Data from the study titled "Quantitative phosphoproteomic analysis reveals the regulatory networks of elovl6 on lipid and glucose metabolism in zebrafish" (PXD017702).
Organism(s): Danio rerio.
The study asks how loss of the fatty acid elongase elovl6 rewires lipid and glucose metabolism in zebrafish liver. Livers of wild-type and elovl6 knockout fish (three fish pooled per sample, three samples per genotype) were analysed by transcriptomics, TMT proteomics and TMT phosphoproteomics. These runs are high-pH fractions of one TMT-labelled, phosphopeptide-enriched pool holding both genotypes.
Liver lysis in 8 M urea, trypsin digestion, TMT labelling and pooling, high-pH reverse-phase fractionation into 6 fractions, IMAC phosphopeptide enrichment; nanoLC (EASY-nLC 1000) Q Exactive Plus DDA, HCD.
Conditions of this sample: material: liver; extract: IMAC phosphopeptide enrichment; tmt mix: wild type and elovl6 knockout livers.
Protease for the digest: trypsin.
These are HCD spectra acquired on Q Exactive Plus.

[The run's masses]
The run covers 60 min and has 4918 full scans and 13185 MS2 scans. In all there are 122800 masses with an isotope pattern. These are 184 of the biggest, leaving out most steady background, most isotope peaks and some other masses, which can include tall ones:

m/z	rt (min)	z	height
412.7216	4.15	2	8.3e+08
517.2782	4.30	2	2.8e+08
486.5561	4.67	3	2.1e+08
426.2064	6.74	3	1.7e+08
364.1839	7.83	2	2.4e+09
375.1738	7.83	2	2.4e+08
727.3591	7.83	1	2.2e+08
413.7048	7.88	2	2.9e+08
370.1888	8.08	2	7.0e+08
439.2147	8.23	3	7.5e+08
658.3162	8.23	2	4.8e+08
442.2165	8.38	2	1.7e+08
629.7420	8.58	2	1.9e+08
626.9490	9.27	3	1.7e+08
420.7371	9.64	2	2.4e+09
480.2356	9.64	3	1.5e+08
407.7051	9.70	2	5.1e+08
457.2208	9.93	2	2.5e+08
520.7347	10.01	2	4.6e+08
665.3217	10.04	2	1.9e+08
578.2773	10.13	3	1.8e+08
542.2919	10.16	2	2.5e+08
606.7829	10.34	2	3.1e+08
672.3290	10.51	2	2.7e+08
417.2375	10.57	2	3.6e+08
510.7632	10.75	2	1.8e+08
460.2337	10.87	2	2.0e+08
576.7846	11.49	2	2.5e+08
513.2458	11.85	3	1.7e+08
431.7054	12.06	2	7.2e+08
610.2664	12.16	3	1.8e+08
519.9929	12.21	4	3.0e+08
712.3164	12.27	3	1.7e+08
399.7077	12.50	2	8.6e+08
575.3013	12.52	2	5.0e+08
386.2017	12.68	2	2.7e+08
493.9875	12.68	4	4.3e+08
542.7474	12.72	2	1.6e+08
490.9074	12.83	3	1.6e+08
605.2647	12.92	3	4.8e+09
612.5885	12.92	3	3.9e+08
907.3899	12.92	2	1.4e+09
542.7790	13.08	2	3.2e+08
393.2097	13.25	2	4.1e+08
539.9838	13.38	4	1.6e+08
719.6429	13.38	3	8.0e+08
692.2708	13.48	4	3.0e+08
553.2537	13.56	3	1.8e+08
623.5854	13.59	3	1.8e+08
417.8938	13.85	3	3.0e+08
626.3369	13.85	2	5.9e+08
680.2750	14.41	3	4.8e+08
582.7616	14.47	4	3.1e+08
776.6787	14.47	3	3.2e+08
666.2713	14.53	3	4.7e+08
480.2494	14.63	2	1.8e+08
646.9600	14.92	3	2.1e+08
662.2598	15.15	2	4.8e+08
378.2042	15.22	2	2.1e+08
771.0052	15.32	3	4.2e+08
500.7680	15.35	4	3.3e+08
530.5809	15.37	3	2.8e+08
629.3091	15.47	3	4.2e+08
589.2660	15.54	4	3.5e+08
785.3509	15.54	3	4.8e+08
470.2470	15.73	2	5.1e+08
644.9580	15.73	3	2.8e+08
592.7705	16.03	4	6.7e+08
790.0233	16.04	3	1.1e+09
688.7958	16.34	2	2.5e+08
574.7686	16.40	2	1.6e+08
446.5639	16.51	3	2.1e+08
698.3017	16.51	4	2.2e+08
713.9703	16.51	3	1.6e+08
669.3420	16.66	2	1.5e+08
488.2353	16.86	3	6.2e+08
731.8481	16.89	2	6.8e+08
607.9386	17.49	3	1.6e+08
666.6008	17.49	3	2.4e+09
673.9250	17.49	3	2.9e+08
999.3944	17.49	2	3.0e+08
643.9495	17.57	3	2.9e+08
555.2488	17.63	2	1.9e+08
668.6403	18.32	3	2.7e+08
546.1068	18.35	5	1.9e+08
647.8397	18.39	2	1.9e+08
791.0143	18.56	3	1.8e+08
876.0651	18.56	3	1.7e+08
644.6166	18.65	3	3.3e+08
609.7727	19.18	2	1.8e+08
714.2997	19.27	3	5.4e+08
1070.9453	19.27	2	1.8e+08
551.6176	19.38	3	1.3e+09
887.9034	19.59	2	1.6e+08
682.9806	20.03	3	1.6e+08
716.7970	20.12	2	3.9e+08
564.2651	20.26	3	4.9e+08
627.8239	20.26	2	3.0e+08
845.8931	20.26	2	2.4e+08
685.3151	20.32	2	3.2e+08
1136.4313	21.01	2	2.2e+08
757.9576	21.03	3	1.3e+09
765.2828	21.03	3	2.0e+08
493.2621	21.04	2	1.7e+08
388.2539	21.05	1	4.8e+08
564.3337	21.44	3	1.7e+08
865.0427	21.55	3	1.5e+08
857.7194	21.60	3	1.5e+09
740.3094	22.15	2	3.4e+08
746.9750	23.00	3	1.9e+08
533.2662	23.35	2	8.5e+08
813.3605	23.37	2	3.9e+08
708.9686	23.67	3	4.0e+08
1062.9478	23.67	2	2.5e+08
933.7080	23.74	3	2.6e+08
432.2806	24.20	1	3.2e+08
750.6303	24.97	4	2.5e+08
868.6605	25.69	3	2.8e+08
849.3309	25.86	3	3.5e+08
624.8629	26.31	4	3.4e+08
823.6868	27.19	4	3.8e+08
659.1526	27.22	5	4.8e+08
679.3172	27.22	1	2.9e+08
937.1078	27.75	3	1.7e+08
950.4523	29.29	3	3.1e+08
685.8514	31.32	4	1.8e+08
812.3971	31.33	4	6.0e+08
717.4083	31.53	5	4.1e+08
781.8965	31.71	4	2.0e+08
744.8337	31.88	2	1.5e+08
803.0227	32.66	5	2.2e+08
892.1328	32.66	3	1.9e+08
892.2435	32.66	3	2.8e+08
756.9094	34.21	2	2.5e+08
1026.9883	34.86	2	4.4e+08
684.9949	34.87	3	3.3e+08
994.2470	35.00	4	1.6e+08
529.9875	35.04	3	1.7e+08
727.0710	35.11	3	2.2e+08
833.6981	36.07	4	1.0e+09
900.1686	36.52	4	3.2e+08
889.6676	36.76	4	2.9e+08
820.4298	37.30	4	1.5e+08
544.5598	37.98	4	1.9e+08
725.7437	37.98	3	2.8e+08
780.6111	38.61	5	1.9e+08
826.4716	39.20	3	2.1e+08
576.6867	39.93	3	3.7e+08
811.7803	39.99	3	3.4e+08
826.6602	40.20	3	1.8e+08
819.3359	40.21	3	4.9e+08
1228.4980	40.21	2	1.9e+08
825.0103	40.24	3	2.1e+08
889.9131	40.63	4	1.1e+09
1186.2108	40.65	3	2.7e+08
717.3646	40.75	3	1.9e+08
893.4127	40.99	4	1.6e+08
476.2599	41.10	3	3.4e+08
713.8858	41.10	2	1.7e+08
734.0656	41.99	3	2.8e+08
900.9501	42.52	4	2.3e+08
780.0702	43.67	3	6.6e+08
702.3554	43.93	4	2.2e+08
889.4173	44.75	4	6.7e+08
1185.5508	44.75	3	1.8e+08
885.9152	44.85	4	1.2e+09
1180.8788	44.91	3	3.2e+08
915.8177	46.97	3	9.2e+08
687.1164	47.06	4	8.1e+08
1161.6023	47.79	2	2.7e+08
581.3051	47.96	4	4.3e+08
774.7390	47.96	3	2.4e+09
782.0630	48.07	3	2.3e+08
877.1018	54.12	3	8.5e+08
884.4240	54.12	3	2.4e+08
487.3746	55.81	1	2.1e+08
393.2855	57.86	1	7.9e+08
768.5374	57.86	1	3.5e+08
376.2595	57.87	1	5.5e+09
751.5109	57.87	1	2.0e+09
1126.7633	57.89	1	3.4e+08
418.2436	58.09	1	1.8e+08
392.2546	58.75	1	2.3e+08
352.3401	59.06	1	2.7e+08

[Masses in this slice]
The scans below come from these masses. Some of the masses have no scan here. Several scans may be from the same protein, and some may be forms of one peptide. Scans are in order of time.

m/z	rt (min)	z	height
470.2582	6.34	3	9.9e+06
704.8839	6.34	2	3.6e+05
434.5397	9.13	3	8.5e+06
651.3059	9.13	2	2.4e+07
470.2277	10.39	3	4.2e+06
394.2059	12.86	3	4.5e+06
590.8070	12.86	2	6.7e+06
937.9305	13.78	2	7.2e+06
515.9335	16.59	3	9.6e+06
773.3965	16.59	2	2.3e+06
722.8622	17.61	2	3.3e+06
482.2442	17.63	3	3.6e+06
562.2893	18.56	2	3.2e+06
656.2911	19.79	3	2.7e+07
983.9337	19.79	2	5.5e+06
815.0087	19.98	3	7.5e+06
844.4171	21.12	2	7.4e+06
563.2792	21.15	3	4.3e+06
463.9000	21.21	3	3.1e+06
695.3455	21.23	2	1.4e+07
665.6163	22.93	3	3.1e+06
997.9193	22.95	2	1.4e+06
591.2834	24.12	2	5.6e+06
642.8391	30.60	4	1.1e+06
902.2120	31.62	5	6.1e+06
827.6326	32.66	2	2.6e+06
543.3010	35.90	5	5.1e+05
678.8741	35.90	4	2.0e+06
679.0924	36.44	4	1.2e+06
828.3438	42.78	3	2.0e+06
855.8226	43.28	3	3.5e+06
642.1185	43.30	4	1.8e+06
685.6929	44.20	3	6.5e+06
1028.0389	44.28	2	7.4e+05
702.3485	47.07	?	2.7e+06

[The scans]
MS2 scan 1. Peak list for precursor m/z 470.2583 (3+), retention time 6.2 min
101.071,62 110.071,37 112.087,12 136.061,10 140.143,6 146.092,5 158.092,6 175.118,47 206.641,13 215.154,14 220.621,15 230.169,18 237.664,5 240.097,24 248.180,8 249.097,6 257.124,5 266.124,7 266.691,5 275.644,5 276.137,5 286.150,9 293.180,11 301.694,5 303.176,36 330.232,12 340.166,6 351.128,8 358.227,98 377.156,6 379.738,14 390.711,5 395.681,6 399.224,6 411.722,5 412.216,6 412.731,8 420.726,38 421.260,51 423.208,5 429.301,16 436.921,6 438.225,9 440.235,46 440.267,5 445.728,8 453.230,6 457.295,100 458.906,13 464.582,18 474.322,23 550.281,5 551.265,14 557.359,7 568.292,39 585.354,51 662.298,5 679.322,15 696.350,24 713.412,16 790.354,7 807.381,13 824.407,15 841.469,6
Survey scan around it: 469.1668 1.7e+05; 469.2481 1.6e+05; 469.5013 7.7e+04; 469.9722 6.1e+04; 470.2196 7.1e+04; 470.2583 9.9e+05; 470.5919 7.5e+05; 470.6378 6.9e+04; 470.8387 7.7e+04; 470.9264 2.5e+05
Candidate sequences:
* (+229.16)-QVQQQQHQR (99%)
From: Plakophilin 3b (pkp3b, F1QWE6)
Identified fragments:
  457.295 b(2)
  358.227 b(1)
  101.071 immonium Q
  585.354 b(3)
  175.118 y(1)
  440.235 y(3)
  568.292 y(4)
  110.071 immonium H
  303.176 y(2)
  696.350 y(5)
  230.169 tag ion
  464.582 prec-17^3
  713.412 b(4)
  429.301 a(2)
  679.322 y(5)-17
  824.407 y(6)
  220.621 y(3)^2
  551.265 y(4)-17
  807.381 y(6)-17
  112.087 immonium R-17
  330.232 a(1)
  286.150 y(2)-17
  266.124 internal-QH
  557.359 a(3)
  158.092 y(1)-17
  340.166 y(5)-17^2
  841.469 b(5)
  440.267 b(2)-17
  550.281 y(4)-18
  423.208 y(3)-17
  257.124 internal-QQ
  276.137 y(4)-17^2

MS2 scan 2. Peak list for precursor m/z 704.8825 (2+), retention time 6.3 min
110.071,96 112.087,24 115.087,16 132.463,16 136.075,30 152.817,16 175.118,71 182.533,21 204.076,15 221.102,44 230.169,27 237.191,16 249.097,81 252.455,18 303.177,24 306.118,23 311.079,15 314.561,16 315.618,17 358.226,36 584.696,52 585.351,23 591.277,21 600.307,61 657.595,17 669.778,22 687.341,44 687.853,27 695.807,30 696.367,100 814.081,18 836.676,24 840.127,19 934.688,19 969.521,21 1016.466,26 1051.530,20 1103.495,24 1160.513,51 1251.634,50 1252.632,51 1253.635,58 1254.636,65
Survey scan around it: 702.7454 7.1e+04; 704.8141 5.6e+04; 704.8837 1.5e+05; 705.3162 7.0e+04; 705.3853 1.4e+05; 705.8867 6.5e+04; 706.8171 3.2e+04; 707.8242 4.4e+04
The same neutral mass as scan 1, in a different charge state and at about the same time. The peaks in common include scan 1's b(1), b(3), y(1) and y(2).
Candidate sequences:
* (+229.16)-QVQQQQHQR (99%)
From: Plakophilin 3b (pkp3b, F1QWE6)
Identified fragments:
  696.367 prec-17^2
  110.071 immonium H
  175.118 y(1)
  358.226 b(1)
  230.169 tag ion
  303.177 y(2)
  112.087 immonium R-17
  585.351 b(3)
  969.521 b(6)
  1051.530 y(8)

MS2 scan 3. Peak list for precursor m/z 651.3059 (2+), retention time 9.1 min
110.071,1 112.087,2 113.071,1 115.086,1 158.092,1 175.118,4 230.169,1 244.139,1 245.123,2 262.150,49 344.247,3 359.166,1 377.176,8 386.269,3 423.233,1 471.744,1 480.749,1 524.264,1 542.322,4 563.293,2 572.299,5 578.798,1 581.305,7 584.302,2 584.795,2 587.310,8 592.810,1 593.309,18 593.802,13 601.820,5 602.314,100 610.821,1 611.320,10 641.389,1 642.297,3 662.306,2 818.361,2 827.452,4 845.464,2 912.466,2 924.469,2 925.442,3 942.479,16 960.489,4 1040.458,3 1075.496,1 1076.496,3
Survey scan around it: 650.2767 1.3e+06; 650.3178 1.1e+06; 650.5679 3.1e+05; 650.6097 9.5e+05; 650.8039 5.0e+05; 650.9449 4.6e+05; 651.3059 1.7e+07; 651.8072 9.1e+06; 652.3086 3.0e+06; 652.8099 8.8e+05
Candidate sequences:
* (+229.16)-RS(+79.97)SVADDSR (55%)
* (+229.16)-RSS(+79.97)VADDSR (45%)
Positional isomers that this scan does not fully resolve.
From: Interferon-induced, double-stranded RNA-activated protein kinase isoform X1 (eif2ak2, A0AC58GZP4)
Identified fragments under the best match:
  602.314 prec-98^2
  262.150 y(2)
  942.479 b(7)-98
  377.176 y(3)
  827.452 b(6)-98
  175.118 y(1)
  542.322 b(3)-98
  1040.458 b(7)
  386.269 b(1)
  642.297 prec-18^2
  818.361 y(8)-98
  662.306 y(6)
  245.123 y(2)-17
  112.087 immonium R-17
  158.092 y(1)-17
  244.139 y(2)-18
  359.166 y(3)-18
  641.389 b(4)-98
  230.169 tag ion
  471.744 b(7)-98^2

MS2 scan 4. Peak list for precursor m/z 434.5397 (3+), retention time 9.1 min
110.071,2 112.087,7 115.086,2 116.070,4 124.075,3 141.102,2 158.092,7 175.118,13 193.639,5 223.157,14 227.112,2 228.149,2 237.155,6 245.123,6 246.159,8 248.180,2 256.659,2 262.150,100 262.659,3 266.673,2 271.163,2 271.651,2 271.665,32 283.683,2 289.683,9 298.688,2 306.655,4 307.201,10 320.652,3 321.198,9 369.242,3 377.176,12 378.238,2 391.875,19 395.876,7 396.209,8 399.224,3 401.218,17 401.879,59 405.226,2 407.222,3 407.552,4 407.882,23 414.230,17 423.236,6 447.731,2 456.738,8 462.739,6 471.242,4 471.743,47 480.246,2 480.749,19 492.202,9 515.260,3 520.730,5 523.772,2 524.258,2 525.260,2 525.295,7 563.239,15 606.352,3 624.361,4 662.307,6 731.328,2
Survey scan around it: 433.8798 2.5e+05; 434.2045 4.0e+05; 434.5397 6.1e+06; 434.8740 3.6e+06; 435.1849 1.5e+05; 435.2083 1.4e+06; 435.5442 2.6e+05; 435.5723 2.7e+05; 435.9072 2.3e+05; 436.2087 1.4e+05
Candidate sequences:
* (+229.16)-RSS(+79.97)VADDSR (70%)
* (+229.16)-RS(+79.97)SVADDSR (25%)
Positional isomers that this scan does not fully resolve.
From: Interferon-induced, double-stranded RNA-activated protein kinase isoform X1 (eif2ak2, A0AC58GZP4)
Identified fragments under the best match:
  262.150 y(2)
  401.879 prec-98^3
  471.743 b(7)-98^2
  271.665 b(3)-98^2
  414.230 b(6)-98^2
  563.239 y(5)
  175.118 y(1)
  377.176 y(3)
  492.202 y(4)
  321.198 b(4)-98^2
  112.087 immonium R-17
  158.092 y(1)-17
  245.123 y(2)-17
  662.307 y(6)
  237.155 b(2)^2
  520.730 b(7)^2
  193.639 b(1)^2
  320.652 b(3)^2
  515.260 b(8)-98^2
  228.149 b(2)-18^2
  731.328 y(7)-98

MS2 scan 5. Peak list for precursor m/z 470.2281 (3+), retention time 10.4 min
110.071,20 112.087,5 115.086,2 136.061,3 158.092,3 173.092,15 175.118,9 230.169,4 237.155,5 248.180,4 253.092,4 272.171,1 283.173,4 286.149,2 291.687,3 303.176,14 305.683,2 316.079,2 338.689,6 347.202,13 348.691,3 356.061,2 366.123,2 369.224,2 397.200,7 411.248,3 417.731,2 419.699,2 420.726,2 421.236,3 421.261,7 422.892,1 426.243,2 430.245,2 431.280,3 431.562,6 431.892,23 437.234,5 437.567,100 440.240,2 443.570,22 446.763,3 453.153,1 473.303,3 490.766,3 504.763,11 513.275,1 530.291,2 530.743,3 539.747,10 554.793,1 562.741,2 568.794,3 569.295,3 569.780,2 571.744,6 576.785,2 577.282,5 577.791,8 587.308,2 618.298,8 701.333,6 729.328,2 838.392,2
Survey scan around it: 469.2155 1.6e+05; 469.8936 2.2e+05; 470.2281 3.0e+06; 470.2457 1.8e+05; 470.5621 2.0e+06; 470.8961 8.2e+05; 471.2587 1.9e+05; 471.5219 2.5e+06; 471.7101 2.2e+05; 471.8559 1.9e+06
Candidate sequences:
* (+229.16)-SRHT(+79.97)WEQR (99%)
From: Pleckstrin homology domain-containing family G member 5 isoform X1 (plekhg5b, A0AB32TGG0)
Identified fragments:
  437.567 prec-98^3
  110.071 immonium H
  303.176 y(2)
  347.202 b(4)-98^2
  504.763 b(6)-98^2
  175.118 y(1)
  618.298 y(4)
  701.333 y(5)-98
  237.155 b(2)^2
  112.087 immonium R-17
  230.169 tag ion
  473.303 b(2)
  569.295 b(7)-98^2 M+1
  568.794 b(7)-98^2
  158.092 y(1)-17
  440.240 b(5)-98^2
  419.699 y(6)-98^2
  305.683 b(3)^2
  286.149 y(2)-17
  838.392 y(6)-98

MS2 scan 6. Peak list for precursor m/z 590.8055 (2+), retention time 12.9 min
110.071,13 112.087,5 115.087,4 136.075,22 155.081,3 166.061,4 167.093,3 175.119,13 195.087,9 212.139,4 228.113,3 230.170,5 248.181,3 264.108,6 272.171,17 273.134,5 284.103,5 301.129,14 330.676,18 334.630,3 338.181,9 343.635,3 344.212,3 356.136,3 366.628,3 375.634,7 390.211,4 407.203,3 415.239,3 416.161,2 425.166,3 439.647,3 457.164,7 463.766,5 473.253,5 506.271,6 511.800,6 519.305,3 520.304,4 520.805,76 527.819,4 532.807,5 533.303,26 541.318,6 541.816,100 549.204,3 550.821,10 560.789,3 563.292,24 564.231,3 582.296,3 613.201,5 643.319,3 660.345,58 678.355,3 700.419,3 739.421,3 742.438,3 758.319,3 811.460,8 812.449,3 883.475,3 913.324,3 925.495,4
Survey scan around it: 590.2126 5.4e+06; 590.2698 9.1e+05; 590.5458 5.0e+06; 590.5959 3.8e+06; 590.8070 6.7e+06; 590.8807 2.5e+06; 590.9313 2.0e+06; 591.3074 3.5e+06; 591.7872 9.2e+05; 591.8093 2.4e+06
Candidate sequences:
* (+229.16)-NELRS(+79.97)PR (99%)
From: NK-tumor recognition protein isoform X1 (nktr, A0ACD6B5K5)
Identified fragments:
  541.816 prec-98^2
  272.171 y(2)
  175.119 y(1)
  811.460 b(5)-98
  230.170 tag ion
  112.087 immonium R-17
  473.253 b(2)
  582.296 prec-17^2
  344.212 b(1)
  739.421 y(6)-98
  742.438 b(4)

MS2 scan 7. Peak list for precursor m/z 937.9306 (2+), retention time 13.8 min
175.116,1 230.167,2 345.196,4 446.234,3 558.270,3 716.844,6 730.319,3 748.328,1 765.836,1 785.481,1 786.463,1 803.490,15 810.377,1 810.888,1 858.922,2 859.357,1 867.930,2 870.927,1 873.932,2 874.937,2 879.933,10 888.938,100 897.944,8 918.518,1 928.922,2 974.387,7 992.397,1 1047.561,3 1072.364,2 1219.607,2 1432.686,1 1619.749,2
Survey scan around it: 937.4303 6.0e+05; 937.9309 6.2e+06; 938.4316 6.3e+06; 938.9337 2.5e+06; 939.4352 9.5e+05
Candidate sequences:
* (+229.16)-DSGS(+79.97)GDEDK(+229.16)PSSR (60%)
* (+229.16)-DS(+79.97)GSGDEDK(+229.16)PSSR (35%)
Positional isomers that this scan does not fully resolve.
From: Nuclear cap-binding protein subunit 3 (ncbp3, Q803E1)
Identified fragments under the best match:
  888.938 prec-98^2
  803.490 y(5)
  974.387 b(8)-98
  716.844 y(12)-98^2
  345.196 b(1)
  446.234 y(4)
  558.270 b(4)-98
  730.319 b(6)-98
  1047.561 y(7)
  1072.364 b(8)
  928.922 prec-18^2
  1219.607 y(9)
  230.167 tag ion
  765.836 y(12)^2
  918.518 y(6)
  859.357 b(7)-98
  1432.686 y(12)-98
  175.116 y(1)
  785.481 y(5)-18
  786.463 y(5)-17

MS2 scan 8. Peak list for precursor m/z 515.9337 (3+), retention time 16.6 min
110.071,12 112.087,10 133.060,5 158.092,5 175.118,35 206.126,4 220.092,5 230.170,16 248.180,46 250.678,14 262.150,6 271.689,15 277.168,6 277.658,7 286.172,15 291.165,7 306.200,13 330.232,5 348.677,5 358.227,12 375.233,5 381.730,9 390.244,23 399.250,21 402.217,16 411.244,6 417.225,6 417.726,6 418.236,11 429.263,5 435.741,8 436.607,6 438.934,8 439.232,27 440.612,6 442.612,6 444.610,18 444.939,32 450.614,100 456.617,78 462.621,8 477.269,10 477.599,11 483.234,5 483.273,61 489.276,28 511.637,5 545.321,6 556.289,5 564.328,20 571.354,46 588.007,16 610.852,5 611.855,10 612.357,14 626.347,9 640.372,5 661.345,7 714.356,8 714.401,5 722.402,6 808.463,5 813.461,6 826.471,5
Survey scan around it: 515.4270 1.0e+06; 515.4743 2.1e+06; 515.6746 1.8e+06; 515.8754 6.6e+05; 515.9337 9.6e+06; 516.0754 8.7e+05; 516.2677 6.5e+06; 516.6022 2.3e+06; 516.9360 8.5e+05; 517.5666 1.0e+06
Candidate sequences:
* (+229.16)-RRS(+79.97)VS(+79.97)PVISR (95%)
From: Nuclear cap-binding protein subunit 3 (ncbp3, Q803E1)
Identified fragments:
  483.273 prec-98^3
  571.354 y(5)
  175.118 y(1)
  439.232 b(5)-98^2
  230.170 tag ion
  271.689 b(2)^2
  306.200 b(3)-98^2
  112.087 immonium R-17
  262.150 y(2)
  158.092 y(1)-17
  640.372 y(6)-98
  375.233 y(3)

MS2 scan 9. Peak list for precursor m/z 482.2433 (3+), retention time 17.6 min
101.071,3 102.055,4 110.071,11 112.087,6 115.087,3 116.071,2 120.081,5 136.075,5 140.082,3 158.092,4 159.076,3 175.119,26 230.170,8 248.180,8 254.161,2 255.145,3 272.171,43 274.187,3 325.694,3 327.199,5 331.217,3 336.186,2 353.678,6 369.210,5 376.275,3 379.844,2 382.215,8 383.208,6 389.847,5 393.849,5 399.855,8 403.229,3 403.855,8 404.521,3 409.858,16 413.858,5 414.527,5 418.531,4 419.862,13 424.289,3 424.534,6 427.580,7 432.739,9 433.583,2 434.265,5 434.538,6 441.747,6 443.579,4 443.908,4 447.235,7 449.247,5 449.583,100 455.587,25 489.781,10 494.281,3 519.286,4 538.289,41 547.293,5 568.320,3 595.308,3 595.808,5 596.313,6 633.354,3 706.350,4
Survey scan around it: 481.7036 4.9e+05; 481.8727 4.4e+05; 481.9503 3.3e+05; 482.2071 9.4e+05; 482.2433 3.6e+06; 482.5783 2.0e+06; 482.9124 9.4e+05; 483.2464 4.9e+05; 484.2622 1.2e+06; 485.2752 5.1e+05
Candidate sequences:
* (+229.16)-TYRENIS(+79.97)PR (95%)
From: BRD4-interacting chromatin-remodeling complex-associated protein isoform X1 (bicra, A0A8M2B5V9)
Identified fragments:
  449.583 prec-98^3
  272.171 y(2)
  538.289 b(7)-98^2
  175.119 y(1)
  230.170 tag ion
  447.235 b(5)^2
  112.087 immonium R-17
  136.075 immonium Y
  158.092 y(1)-17
  102.055 immonium E
  255.145 y(2)-17
  633.354 b(3)-17
  331.217 b(1)
  494.281 b(2)
  568.320 y(5)-98
  325.694 b(3)^2
  254.161 y(2)-18

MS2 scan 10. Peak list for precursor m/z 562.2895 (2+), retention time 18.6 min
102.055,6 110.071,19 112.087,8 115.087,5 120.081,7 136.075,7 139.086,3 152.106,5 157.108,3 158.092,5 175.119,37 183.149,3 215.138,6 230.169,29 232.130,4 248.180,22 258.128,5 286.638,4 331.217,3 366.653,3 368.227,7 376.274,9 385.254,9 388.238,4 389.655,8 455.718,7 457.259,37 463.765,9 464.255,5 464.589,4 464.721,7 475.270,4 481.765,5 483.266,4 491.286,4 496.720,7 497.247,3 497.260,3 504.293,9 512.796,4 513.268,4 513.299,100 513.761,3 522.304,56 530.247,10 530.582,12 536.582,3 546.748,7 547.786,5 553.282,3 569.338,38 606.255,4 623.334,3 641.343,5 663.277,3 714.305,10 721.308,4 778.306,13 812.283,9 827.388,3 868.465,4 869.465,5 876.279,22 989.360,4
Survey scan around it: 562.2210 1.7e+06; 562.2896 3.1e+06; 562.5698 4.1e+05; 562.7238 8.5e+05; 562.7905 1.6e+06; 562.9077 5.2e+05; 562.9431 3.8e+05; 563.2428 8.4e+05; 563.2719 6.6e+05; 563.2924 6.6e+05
Candidate sequences:
* (+229.16)-TGS(+79.97)PSPIR (70%)
From: PH and SEC7 domain-containing protein 2 isoform X1 (psd3l, A0AB32U3R0), if the peptide is right
Identified fragments:
  513.299 prec-98^2
  569.338 y(5)
  175.119 y(1)
  457.259 b(3)-98
  230.169 tag ion
  385.254 y(3)
  112.087 immonium R-17
  368.227 y(3)-17
  158.092 y(1)-17
  641.343 b(5)-98
  388.238 b(2)
  721.308 b(5)-18
  553.282 prec-18^2
  157.108 y(1)-18
  331.217 b(1)

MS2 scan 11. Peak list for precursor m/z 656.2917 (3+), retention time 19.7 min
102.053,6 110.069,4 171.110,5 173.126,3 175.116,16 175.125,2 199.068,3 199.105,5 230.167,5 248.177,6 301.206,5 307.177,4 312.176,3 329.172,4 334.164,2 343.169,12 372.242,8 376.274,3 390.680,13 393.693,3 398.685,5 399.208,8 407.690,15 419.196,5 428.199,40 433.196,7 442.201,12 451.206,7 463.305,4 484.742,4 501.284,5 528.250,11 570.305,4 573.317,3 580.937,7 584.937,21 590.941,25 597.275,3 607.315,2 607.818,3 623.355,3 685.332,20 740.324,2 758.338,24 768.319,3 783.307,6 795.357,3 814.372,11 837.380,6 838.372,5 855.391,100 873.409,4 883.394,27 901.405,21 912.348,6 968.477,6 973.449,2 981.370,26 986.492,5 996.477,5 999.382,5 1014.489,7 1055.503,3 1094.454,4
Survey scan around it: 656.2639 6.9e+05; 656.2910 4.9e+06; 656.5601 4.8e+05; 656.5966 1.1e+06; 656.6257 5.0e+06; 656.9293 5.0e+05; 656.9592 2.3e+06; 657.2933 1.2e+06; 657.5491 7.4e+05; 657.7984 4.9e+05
Candidate sequences:
* (+229.16)-AAES(+79.97)DESLPTEESHR (99%)
From: Pleckstrin homology domain-containing family G member 5 isoform X1 (plekhg5b, A0AB32TGG0)
Identified fragments:
  855.391 y(7)
  428.199 y(7)^2
  981.370 b(7)-18
  758.338 y(6)
  901.405 b(7)-98
  685.332 b(5)-98
  175.116 y(1)
  528.250 y(4)
  814.372 b(6)-98
  372.242 b(2)
  399.208 y(3)
  1014.489 b(8)-98
  912.348 b(6)
  837.380 y(7)-18
  783.307 b(5)
  968.477 y(8)
  102.053 immonium E
  199.105 internal-PT
  419.196 y(7)-18^2
  838.372 y(7)-17
  171.110 internal-PT-28
  230.167 tag ion
  999.382 b(7)
  501.284 b(3)
  301.206 b(1)
  110.069 immonium H
  570.305 b(4)-98
  1094.454 b(8)-18
  484.742 y(8)^2
  1055.503 y(9)
  312.176 y(2)
  740.324 y(6)-18

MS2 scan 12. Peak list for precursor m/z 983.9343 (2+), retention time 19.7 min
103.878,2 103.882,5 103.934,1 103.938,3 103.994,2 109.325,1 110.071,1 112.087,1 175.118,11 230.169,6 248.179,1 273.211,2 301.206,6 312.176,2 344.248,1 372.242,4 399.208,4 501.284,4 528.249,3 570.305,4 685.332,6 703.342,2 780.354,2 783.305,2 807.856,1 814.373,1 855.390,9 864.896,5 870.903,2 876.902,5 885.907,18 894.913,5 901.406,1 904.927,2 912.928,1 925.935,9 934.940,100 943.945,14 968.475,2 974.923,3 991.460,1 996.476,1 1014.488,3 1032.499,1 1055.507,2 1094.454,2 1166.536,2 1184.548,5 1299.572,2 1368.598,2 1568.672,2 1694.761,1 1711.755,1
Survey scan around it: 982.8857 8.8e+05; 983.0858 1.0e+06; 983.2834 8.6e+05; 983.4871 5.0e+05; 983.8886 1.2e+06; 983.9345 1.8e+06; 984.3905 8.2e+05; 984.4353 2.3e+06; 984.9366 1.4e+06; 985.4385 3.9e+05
The same neutral mass as scan 11, in a different charge state and at about the same time. Shared peaks include that scan's b(5), y(1), y(2), y(3), y(4), y(7), y(8) and y(9).
Candidate sequences:
* (+229.16)-AAES(+79.97)DESLPTEESHR (99%)
From: Pleckstrin homology domain-containing family G member 5 isoform X1 (plekhg5b, A0AB32TGG0)
Identified fragments:
  934.940 prec-98^2
  175.118 y(1)
  855.390 y(7)
  230.169 tag ion
  685.332 b(5)-98
  301.206 b(1)
  1184.548 y(10)
  399.208 y(3)
  501.284 b(3)
  372.242 b(2)
  570.305 b(4)-98
  1014.488 b(8)-98
  528.249 y(4)
  974.923 prec-18^2
  1055.507 y(9)
  968.475 y(8)
  1166.536 y(10)-18
  783.305 b(5)
  1368.598 y(12)-98
  312.176 y(2)
  1094.454 b(8)-18
  273.211 a(1)
  1299.572 y(11)
  814.373 b(6)-98
  901.406 b(7)-98
  1694.761 b(14)-98
  344.248 a(2)
  112.087 immonium R-17
  110.071 immonium H

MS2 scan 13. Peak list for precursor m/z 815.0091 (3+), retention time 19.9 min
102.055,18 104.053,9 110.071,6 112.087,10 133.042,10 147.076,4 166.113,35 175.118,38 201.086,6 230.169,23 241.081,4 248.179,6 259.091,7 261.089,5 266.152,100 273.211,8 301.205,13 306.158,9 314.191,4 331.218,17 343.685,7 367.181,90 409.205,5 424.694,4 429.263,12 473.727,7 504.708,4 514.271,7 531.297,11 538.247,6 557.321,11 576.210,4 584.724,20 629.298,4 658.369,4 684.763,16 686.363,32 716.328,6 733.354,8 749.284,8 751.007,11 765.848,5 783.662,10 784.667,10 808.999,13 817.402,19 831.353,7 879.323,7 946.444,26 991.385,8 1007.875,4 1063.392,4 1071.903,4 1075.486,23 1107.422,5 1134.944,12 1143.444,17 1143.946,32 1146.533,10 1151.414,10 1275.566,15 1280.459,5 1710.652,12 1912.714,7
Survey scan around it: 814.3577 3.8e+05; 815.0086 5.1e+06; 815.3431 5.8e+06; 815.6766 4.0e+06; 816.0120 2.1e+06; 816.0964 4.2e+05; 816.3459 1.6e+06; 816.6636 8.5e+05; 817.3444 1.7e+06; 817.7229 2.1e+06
Candidate sequences:
* (+229.16)-AQQEMEEAEC(+57.02)C(+57.02)DSDAERR (75%)
Identified fragments:
  266.152 y(4)^2
  367.181 y(6)^2
  175.118 y(1)
  166.113 y(2)^2
  686.363 b(4)
  946.444 b(6)
  230.169 tag ion
  1075.486 b(7)
  584.724 y(9)^2
  817.402 b(5)
  102.055 immonium E
  331.218 y(2)
  684.763 y(11)^2
  1275.566 b(9)
  301.205 b(1)
  808.999 prec-18^3
  429.263 b(2)
  1134.944 b(17)^2
  1710.652 b(12)
  531.297 y(4)
  557.321 b(3)
  112.087 immonium R-17
  1146.533 b(8)
  1151.414 y(9)-17
  133.042 immonium C(cam)
  104.053 immonium M
  991.385 y(8)-17
  273.211 a(1)
  733.354 y(6)
  749.284 y(12)^2
  879.323 y(14)^2
  259.091 internal-EE
  514.271 y(4)-17
  831.353 y(7)-17
  1912.714 b(14)
  716.328 y(6)-17
  201.086 internal-EA
  261.089 internal-EM
  1280.459 y(10)-17
  504.708 y(8)^2
  241.081 internal-EE-18
  576.210 y(9)-17^2
  314.191 y(2)-17
  424.694 y(7)^2
  658.369 a(4)
  1063.392 y(17)-17^2
  1007.875 y(16)^2
  1071.903 y(17)^2
  629.298 y(5)-17

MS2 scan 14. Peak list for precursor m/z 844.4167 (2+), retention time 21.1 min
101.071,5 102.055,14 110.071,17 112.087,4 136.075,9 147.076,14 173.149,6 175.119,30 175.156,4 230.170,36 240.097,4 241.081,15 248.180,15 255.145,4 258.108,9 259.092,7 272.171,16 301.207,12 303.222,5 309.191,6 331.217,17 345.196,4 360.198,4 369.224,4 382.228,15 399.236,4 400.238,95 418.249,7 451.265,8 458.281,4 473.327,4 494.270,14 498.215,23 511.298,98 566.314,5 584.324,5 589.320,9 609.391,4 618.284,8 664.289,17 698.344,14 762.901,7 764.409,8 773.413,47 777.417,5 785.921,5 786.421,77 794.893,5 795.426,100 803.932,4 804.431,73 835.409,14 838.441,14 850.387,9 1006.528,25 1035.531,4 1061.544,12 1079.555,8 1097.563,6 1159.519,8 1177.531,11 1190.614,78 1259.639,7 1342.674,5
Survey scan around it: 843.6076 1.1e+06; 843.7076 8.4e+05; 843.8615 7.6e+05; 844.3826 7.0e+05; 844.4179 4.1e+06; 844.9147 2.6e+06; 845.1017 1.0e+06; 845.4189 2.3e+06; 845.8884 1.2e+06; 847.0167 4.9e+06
Candidate sequences:
* (+229.16)-TS(+79.97)PSPAPTEPPAAR (90%)
From: non-specific serine/threonine protein kinase (wnk1a, E7F2F9)
Identified fragments:
  795.426 prec-98^2
  511.298 y(5)
  400.238 b(2)-98
  1190.614 y(12)
  230.170 tag ion
  175.119 y(1)
  1006.528 y(10)
  498.215 b(2)
  664.289 b(4)-18
  331.217 b(1)
  102.055 immonium E
  494.270 y(5)-17
  838.441 y(8)
  835.409 prec-18^2
  1177.531 b(9)
  850.387 b(6)
  1079.555 b(9)-98
  1159.519 b(9)-18
  1259.639 y(13)-98
  303.222 a(1)
  584.324 b(4)-98
  112.087 immonium R-17

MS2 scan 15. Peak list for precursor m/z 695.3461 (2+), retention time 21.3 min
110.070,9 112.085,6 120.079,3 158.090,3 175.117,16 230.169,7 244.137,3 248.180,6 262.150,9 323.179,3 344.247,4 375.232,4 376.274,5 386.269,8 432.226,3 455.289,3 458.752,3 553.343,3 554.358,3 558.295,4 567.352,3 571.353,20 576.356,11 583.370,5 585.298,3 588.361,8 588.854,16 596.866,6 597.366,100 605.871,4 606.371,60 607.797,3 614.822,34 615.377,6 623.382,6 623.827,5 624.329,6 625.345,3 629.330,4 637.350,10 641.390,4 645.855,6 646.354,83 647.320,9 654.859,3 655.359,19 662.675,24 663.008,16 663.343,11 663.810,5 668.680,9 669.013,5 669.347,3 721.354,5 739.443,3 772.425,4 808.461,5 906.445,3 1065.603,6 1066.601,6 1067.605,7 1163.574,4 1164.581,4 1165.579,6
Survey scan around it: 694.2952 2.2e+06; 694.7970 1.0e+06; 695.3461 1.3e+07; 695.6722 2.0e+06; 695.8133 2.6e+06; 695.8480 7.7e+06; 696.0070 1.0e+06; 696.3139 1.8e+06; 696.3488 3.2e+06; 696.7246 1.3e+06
Relative to scan 8, this peptide measures about 156.10 Da lighter. Recurring here: that scan's y(1), y(2), y(3) and y(5).
Candidate sequences:
* (+229.16)-RS(+79.97)VS(+79.97)PVISR (98%)
From: Nuclear cap-binding protein subunit 3 (ncbp3, Q803E1)
Identified fragments:
  646.354 prec-98^2
  571.353 y(5)
  175.117 y(1)
  262.150 y(2)
  386.269 b(1)
  230.169 tag ion
  112.085 immonium R-17
  721.354 b(4)-98
  375.232 y(3)
  455.289 b(2)-98
  906.445 y(8)-98
  553.343 y(5)-18
  554.358 b(3)-98
  158.090 y(1)-17
  244.137 y(2)-18
  739.443 y(7)-98

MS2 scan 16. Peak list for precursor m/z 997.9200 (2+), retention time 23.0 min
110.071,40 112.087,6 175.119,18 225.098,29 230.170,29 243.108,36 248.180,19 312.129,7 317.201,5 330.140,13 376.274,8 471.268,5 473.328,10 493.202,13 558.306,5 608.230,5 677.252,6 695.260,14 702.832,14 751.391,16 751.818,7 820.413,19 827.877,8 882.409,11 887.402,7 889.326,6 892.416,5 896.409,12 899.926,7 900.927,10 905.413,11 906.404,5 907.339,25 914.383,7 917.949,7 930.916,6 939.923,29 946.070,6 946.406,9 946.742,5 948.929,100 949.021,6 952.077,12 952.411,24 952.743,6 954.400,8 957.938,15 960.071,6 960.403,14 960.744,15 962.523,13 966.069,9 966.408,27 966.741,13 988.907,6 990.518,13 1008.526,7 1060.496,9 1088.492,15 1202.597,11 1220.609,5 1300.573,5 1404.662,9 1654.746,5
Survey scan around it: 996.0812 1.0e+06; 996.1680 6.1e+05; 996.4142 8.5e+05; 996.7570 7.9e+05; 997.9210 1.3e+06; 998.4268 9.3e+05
Candidate sequences:
* (+229.16)-SYRDS(+79.97)GIPDSDYSHS (99%)
From: Leucine-rich repeat transmembrane protein FLRT3 (flrt3, B8A507)
Identified fragments:
  948.929 prec-98^2
  110.071 immonium H
  243.108 y(2)
  230.170 tag ion
  225.098 y(2)-18
  907.339 y(8)
  820.413 b(5)-98
  751.391 b(4)
  1088.492 b(7)
  702.832 b(11)-98^2
  695.260 y(6)
  330.140 y(3)
  990.518 b(7)-98
  493.202 y(4)
  896.409 b(14)-98^2
  1202.597 b(9)-98
  1404.662 b(11)-98
  1060.496 a(7)
  827.877 b(13)-98^2
  751.818 b(11)^2
  312.129 y(3)-18
  677.252 y(6)-18
  889.326 y(8)-18
  112.087 immonium R-17
  988.907 prec-18^2
  317.201 b(1)
  1654.746 b(13)-98
  1300.573 b(9)
  608.230 y(5)

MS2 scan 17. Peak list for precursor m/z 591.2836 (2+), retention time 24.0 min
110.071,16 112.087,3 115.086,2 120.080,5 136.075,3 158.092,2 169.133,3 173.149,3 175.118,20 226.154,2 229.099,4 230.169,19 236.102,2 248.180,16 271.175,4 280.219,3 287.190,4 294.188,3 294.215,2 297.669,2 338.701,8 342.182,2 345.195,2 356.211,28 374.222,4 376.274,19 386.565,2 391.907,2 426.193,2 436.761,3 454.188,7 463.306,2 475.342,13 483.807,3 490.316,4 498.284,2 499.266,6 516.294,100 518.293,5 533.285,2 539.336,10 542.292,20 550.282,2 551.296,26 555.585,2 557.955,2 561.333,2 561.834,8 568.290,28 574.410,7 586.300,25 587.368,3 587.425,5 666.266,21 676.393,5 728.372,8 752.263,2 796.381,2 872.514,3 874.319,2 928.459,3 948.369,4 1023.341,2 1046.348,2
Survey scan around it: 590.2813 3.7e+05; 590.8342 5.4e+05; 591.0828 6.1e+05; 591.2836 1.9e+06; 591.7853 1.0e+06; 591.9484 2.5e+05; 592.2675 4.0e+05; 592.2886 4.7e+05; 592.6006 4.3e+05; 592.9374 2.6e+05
Candidate sequences:
* (+229.16)-GS(+79.97)PDPMIR (99%)
From: Uncharacterized protein rbm6 isoform X1 (rbm6, A0A8M2BDH1)
Identified fragments:
  516.294 y(4)
  568.290 b(4)-98
  356.211 b(2)-98
  666.266 b(4)
  175.118 y(1)
  542.292 prec-98^2
  230.169 tag ion
  728.372 y(6)
  454.188 b(2)
  499.266 y(4)-17
  271.175 y(2)-17
  229.099 internal-PM
  287.190 b(1)
  112.087 immonium R-17
  498.284 y(4)-18
  342.182 internal-PMI
  796.381 b(6)-98
  158.092 y(1)-17
  426.193 a(2)

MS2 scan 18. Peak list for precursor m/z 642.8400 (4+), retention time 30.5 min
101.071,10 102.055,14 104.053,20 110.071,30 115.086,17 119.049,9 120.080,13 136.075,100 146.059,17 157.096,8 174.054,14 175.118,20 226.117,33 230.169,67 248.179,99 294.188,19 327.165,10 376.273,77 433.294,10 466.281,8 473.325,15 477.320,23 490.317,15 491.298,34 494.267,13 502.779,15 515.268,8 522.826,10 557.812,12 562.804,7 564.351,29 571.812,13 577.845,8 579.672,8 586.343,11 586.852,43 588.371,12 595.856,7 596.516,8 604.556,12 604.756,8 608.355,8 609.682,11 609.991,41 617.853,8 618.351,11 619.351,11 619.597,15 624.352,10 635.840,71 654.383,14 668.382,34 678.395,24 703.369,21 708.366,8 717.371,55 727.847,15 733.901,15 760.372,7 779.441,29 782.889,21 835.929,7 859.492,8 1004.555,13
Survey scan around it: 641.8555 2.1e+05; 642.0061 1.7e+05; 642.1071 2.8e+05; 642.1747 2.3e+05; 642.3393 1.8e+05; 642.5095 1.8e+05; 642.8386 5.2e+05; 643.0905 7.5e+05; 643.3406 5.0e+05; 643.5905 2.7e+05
Candidate sequences:
* (+229.16)-K(+229.16)SSS(+79.97)TIQYMPQTNSTK(+229.16) (35%)
* (+229.16)-K(+229.16)SS(+79.97)STIQYMPQTNSTK(+229.16) (35%)
* (+229.16)-K(+229.16)S(+79.97)SSTIQYMPQTNSTK(+229.16) (15%)
* (+229.16)-K(+229.16)SSST(+79.97)IQYMPQTNSTK(+229.16) (10%)
Positional isomers that this scan does not fully resolve.
From: Calcium/calmodulin-dependent protein kinase (CaM kinase) II beta 1 isoform X8 (camk2b1, A0AC58JJN5)
Identified fragments under the best match:
  136.075 immonium Y
  376.273 y(1)
  635.840 b(7)^2
  230.169 tag ion
  717.371 b(8)^2
  586.852 b(7)-98^2
  668.382 b(8)-98^2
  226.117 internal-PQ
  564.351 y(3)
  779.441 y(5)
  678.395 y(4)
  477.320 y(2)
  782.889 b(9)^2
  104.053 immonium M
  733.901 b(9)-98^2
  502.779 y(7)^2
  1004.555 y(7)
  571.812 b(6)^2
  494.267 y(7)-17^2
  522.826 b(6)-98^2
  101.071 immonium Q
  327.165 internal-PQT
  466.281 b(5)-98^2
  708.366 b(8)-18^2
  515.268 b(5)^2
  562.804 b(6)-18^2

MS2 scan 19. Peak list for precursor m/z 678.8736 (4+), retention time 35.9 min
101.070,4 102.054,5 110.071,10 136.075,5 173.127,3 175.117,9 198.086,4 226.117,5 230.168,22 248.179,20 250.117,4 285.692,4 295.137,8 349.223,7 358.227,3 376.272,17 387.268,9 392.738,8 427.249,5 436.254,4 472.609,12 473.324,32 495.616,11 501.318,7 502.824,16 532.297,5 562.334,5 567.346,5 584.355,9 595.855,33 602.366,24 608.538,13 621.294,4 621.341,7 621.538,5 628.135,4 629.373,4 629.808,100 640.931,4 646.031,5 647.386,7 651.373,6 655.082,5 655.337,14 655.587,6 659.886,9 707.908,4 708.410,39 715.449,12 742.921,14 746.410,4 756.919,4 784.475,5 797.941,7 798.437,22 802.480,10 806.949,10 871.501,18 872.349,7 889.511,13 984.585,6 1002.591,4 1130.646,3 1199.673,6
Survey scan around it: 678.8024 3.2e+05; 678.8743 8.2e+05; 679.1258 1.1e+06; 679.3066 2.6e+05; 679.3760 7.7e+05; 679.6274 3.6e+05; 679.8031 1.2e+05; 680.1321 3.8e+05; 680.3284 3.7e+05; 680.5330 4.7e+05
Candidate sequences:
* (+229.16)-VTATLSSLQS(+79.97)PQGESSK(+229.16)PK(+229.16) (99%)
From: PHD and RING finger domain-containing protein 1 isoform X1 (phrf1, A0AC58IYF6)
Identified fragments:
  708.410 y(9)^2
  595.855 y(7)^2
  473.324 y(2)
  602.366 b(4)
  230.168 tag ion
  871.501 b(7)-18
  376.272 y(1)
  502.824 y(5)^2
  742.921 y(10)-98^2
  889.511 b(7)
  715.449 b(5)
  472.609 y(9)^3
  806.949 y(11)-98^2
  802.480 b(6)
  584.355 b(4)-18
  659.886 y(8)^2
  501.318 b(3)
  984.585 b(8)-18
  651.373 y(8)-17^2
  1199.673 b(10)-98
  226.117 internal-PQ
  102.054 immonium E
  784.475 b(6)-18
  567.346 y(6)^2
  101.070 immonium Q
  629.373 internal-SSK(+229.16)P
  1002.591 b(8)
  1130.646 b(9)

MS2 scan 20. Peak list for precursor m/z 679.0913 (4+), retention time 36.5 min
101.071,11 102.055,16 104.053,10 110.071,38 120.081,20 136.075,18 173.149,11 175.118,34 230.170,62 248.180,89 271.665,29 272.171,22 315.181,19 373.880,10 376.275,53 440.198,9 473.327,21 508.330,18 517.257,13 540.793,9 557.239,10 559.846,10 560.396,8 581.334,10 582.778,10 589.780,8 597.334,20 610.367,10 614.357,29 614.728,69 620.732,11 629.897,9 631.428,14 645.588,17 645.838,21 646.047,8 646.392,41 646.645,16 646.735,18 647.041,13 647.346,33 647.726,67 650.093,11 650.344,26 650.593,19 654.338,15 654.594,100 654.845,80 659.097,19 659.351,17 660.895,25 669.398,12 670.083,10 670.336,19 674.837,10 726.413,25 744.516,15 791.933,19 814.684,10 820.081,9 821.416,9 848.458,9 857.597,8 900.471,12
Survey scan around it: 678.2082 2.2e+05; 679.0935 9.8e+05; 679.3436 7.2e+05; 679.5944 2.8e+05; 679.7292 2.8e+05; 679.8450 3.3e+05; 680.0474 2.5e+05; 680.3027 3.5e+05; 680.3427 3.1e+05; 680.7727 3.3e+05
Candidate sequences:
* (+229.16)-RSS(+79.97)SSTSEMMTTFK(+229.16)PALSAR (50%)
* (+229.16)-RS(+79.97)SSSTSEMMTTFK(+229.16)PALSAR (30%)
* (+229.16)-RSSS(+79.97)STSEMMTTFK(+229.16)PALSAR (10%)
Positional isomers that this scan does not fully resolve.
From: SLIT-ROBO Rho GTPase-activating protein 3 (srgap3, A0A0R4IAE2)
Identified fragments under the best match:
  654.594 prec-98^4
  654.845 prec-98^4 M+1
  230.170 tag ion
  175.118 y(1)
  614.357 y(6)
  271.665 b(3)-98^2
  660.895 y(10)^2
  726.413 y(11)^2
  597.334 y(6)-17
  120.081 immonium F
  791.933 y(12)^2
  102.055 immonium E
  517.257 b(8)-98^2
  559.846 y(8)^2
  557.239 b(8)-18^2
  674.837 prec-17^4
  610.367 y(9)^2
  104.053 immonium M
  582.778 b(9)-98^2

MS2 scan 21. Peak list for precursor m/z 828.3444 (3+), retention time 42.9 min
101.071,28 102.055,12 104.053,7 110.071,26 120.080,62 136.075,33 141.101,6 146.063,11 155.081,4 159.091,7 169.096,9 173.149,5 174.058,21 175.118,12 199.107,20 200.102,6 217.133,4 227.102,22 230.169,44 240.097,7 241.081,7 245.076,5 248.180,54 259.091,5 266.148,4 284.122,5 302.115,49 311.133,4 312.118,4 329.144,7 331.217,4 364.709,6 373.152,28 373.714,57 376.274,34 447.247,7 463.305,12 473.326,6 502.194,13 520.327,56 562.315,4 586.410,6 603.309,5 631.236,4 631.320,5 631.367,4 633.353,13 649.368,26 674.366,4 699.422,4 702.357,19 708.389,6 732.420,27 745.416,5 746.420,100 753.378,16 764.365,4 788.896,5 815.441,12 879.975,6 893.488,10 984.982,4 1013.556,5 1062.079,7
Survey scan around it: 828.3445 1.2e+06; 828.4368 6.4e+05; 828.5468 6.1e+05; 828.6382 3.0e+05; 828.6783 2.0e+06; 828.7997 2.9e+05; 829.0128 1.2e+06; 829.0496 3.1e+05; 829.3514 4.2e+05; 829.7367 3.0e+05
Candidate sequences:
* (+42.01)-MQAEEQGDFS(+79.97)TDEFPEGSK(+229.16) (70%)
* (+42.01)-MQAEEQGDFST(+79.97)DEFPEGSK(+229.16) (30%)
Positional isomers that this scan does not fully resolve.
From: Heterogeneous nuclear ribonucleoprotein D-like isoform X1 (hnrnpdl, A0AC58GJC7)
Identified fragments under the best match:
  746.420 y(5)
  120.080 immonium F
  373.714 y(5)^2
  520.327 y(3)
  302.115 b(2)
  230.169 tag ion
  376.274 y(1)
  101.071 immonium Q
  373.152 b(3)
  649.368 y(4)
  227.102 internal-PE
  174.058 b(1)
  199.107 internal-PE-28
  502.194 b(4)
  102.055 immonium E
  463.305 y(2)
  146.063 a(1)
  893.488 y(6)
  241.081 internal-EE-18
  104.053 immonium M
  329.144 internal-QAE
  447.247 y(6)^2
  200.102 internal-QA
  364.709 y(5)-18^2
  259.091 internal-EE
  245.076 internal-DE
  284.122 internal-PEG
  631.236 b(5)
  311.133 internal-QAE-18

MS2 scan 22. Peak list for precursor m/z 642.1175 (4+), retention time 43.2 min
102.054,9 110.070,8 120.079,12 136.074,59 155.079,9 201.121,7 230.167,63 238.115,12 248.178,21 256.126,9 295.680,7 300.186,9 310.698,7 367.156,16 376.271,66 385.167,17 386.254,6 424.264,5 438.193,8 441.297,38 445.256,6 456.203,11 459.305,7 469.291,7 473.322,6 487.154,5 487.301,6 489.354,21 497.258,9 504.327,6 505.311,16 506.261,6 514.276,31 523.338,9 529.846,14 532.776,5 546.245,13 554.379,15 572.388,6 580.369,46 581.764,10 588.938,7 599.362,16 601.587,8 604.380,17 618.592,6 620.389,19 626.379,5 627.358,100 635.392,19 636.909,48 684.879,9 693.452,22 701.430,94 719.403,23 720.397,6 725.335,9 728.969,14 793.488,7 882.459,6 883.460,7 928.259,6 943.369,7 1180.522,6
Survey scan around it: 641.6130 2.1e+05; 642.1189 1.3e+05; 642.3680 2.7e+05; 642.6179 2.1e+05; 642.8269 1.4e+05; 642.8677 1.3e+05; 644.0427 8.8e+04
Candidate sequences:
* (+229.16)-SQS(+79.97)IPGTEALLTK(+229.16)PVEK(+229.16) (98%)
From: Transformation/transcription domain-associated protein (trrap, A0A0R4ITC5)
Identified fragments:
  627.358 b(4)-98
  701.430 y(4)
  376.271 y(1)
  230.167 tag ion
  636.909 y(7)^2
  580.369 y(6)^2
  441.297 internal-TK(+229.16)-18
  514.276 b(3)-98
  693.452 y(8)^2
  604.380 y(3)
  385.167 internal-PGTE
  505.311 y(2)
  554.379 internal-K(+229.16)PV
  529.846 y(5)^2
  728.969 y(9)^2
  238.115 internal-PGT-18
  456.203 internal-PGTEA
  725.335 b(4)
  155.079 internal-PG
  256.126 internal-PGT
  102.054 immonium E
  459.305 internal-TK(+229.16)
  793.488 y(10)^2
  1180.522 b(9)
  487.301 y(2)-18
  572.388 internal-LTK(+229.16)
  445.256 b(2)

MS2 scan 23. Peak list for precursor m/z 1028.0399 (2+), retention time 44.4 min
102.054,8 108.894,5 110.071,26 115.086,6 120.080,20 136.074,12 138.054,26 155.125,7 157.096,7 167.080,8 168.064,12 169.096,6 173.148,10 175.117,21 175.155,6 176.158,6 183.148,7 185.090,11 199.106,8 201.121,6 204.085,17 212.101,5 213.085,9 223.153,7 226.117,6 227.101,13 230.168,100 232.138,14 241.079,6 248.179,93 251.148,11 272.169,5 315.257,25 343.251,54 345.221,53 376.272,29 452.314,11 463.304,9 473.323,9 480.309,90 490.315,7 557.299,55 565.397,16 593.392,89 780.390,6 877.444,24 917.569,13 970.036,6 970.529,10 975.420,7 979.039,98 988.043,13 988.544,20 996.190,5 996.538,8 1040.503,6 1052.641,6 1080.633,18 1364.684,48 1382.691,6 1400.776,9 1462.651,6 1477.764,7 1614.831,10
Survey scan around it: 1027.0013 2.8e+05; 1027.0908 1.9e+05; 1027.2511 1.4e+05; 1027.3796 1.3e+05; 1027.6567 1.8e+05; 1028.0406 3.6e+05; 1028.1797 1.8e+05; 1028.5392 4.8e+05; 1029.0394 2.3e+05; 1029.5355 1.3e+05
Candidate sequences:
* (+229.16)-IHLPLNYPPGS(+79.97)PDLGR (99%)
From: Protocadherin-1 isoform X1 (pcdh1b, A0AC58H8A1)
Identified fragments:
  230.168 tag ion
  979.039 prec-98^2
  480.309 b(2)
  593.392 b(3)
  557.299 y(5)
  343.251 b(1)
  345.221 y(3)
  1364.684 y(13)-98
  110.071 immonium H
  315.257 a(1)
  877.444 y(9)-98
  175.117 y(1)
  1080.633 b(7)
  565.397 a(3)
  232.138 y(2)
  917.569 b(6)
  136.074 immonium Y
  452.314 a(2)
  185.090 internal-PD-28
  251.148 internal-HL
  1614.831 y(15)-98
  1400.776 b(11)-98
  213.085 internal-PD
  223.153 internal-HL-28
  975.420 y(9)
  1477.764 y(14)-98
  1052.641 a(7)
  780.390 y(8)-98
  1462.651 y(13)
  1040.503 y(10)-98

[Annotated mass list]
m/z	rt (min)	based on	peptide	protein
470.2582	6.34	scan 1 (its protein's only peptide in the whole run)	(+229.16)-QVQQQQHQR	pkp3b (rests on one peptide)
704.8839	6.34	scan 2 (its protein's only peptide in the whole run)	(+229.16)-QVQQQQHQR	pkp3b (rests on one peptide)
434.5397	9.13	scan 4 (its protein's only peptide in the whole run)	(+229.16)-RSS(+79.97)VADDSR (site uncertain)	eif2ak2 (rests on one peptide)
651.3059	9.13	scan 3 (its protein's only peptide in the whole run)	(+229.16)-RS(+79.97)SVADDSR (site uncertain)	eif2ak2 (rests on one peptide)
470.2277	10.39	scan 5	(+229.16)-SRHT(+79.97)WEQR	plekhg5b
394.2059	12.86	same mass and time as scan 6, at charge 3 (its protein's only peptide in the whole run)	(+229.16)-NELRS(+79.97)PR	nktr (rests on one peptide)
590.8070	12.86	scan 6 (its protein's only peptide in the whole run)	(+229.16)-NELRS(+79.97)PR	nktr (rests on one peptide)
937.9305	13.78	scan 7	(+229.16)-DSGS(+79.97)GDEDK(+229.16)PSSR (site uncertain)	ncbp3
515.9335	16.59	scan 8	(+229.16)-RRS(+79.97)VS(+79.97)PVISR	ncbp3
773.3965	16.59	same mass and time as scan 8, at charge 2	(+229.16)-RRS(+79.97)VS(+79.97)PVISR	ncbp3
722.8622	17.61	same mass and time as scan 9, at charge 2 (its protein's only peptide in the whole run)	(+229.16)-TYRENIS(+79.97)PR	bicra (rests on one peptide)
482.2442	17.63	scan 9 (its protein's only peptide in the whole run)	(+229.16)-TYRENIS(+79.97)PR	bicra (rests on one peptide)
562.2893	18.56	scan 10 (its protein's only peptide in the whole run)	(+229.16)-TGS(+79.97)PSPIR (uncertain)	psd3l, if the peptide is right (rests on one peptide)
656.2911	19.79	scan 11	(+229.16)-AAES(+79.97)DESLPTEESHR	plekhg5b
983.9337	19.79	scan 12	(+229.16)-AAES(+79.97)DESLPTEESHR	plekhg5b
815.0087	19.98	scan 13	(+229.16)-AQQEMEEAEC(+57.02)C(+57.02)DSDAERR (uncertain)	-
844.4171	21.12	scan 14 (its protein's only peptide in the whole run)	(+229.16)-TS(+79.97)PSPAPTEPPAAR	wnk1a (rests on one peptide)
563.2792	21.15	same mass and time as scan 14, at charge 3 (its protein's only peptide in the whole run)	(+229.16)-TS(+79.97)PSPAPTEPPAAR	wnk1a (rests on one peptide)
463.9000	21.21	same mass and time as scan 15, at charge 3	(+229.16)-RS(+79.97)VS(+79.97)PVISR	ncbp3
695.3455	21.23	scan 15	(+229.16)-RS(+79.97)VS(+79.97)PVISR	ncbp3
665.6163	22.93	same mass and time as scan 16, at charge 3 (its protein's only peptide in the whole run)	(+229.16)-SYRDS(+79.97)GIPDSDYSHS	flrt3 (rests on one peptide)
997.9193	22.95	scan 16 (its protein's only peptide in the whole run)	(+229.16)-SYRDS(+79.97)GIPDSDYSHS	flrt3 (rests on one peptide)
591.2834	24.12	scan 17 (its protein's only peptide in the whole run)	(+229.16)-GS(+79.97)PDPMIR	rbm6 (rests on one peptide)
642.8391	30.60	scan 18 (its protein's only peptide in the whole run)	(+229.16)-K(+229.16)SSS(+79.97)TIQYMPQTNSTK(+229.16) (site uncertain)	camk2b1 (rests on one peptide)
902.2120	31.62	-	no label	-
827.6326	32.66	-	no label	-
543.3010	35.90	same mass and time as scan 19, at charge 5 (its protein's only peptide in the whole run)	(+229.16)-VTATLSSLQS(+79.97)PQGESSK(+229.16)PK(+229.16)	phrf1 (rests on one peptide)
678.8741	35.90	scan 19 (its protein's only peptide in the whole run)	(+229.16)-VTATLSSLQS(+79.97)PQGESSK(+229.16)PK(+229.16)	phrf1 (rests on one peptide)
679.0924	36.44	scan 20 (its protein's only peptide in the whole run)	(+229.16)-RSS(+79.97)SSTSEMMTTFK(+229.16)PALSAR (site uncertain)	srgap3 (rests on one peptide)
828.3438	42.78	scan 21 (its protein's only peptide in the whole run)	(+42.01)-MQAEEQGDFS(+79.97)TDEFPEGSK(+229.16) (site uncertain)	hnrnpdl (rests on one peptide)
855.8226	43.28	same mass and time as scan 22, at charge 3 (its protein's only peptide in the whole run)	(+229.16)-SQS(+79.97)IPGTEALLTK(+229.16)PVEK(+229.16)	trrap (rests on one peptide)
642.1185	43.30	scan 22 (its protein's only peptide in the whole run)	(+229.16)-SQS(+79.97)IPGTEALLTK(+229.16)PVEK(+229.16)	trrap (rests on one peptide)
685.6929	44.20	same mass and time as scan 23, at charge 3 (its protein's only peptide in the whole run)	(+229.16)-IHLPLNYPPGS(+79.97)PDLGR	pcdh1b (rests on one peptide)
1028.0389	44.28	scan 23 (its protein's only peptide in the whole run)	(+229.16)-IHLPLNYPPGS(+79.97)PDLGR	pcdh1b (rests on one peptide)
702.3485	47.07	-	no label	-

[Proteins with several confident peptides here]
- Scans 5, 11 and 12: 2 peptides of Pleckstrin homology domain-containing family G member 5 isoform X1 (plekhg5b, A0AB32TGG0). These scans cover residues 1004-1011 and 1028-1042 of its 1125 residues.
- Scans 7, 8 and 15: 3 peptides of Nuclear cap-binding protein subunit 3 (ncbp3, Q803E1). These scans cover residues 550-559 and 608-620 of its 694 residues.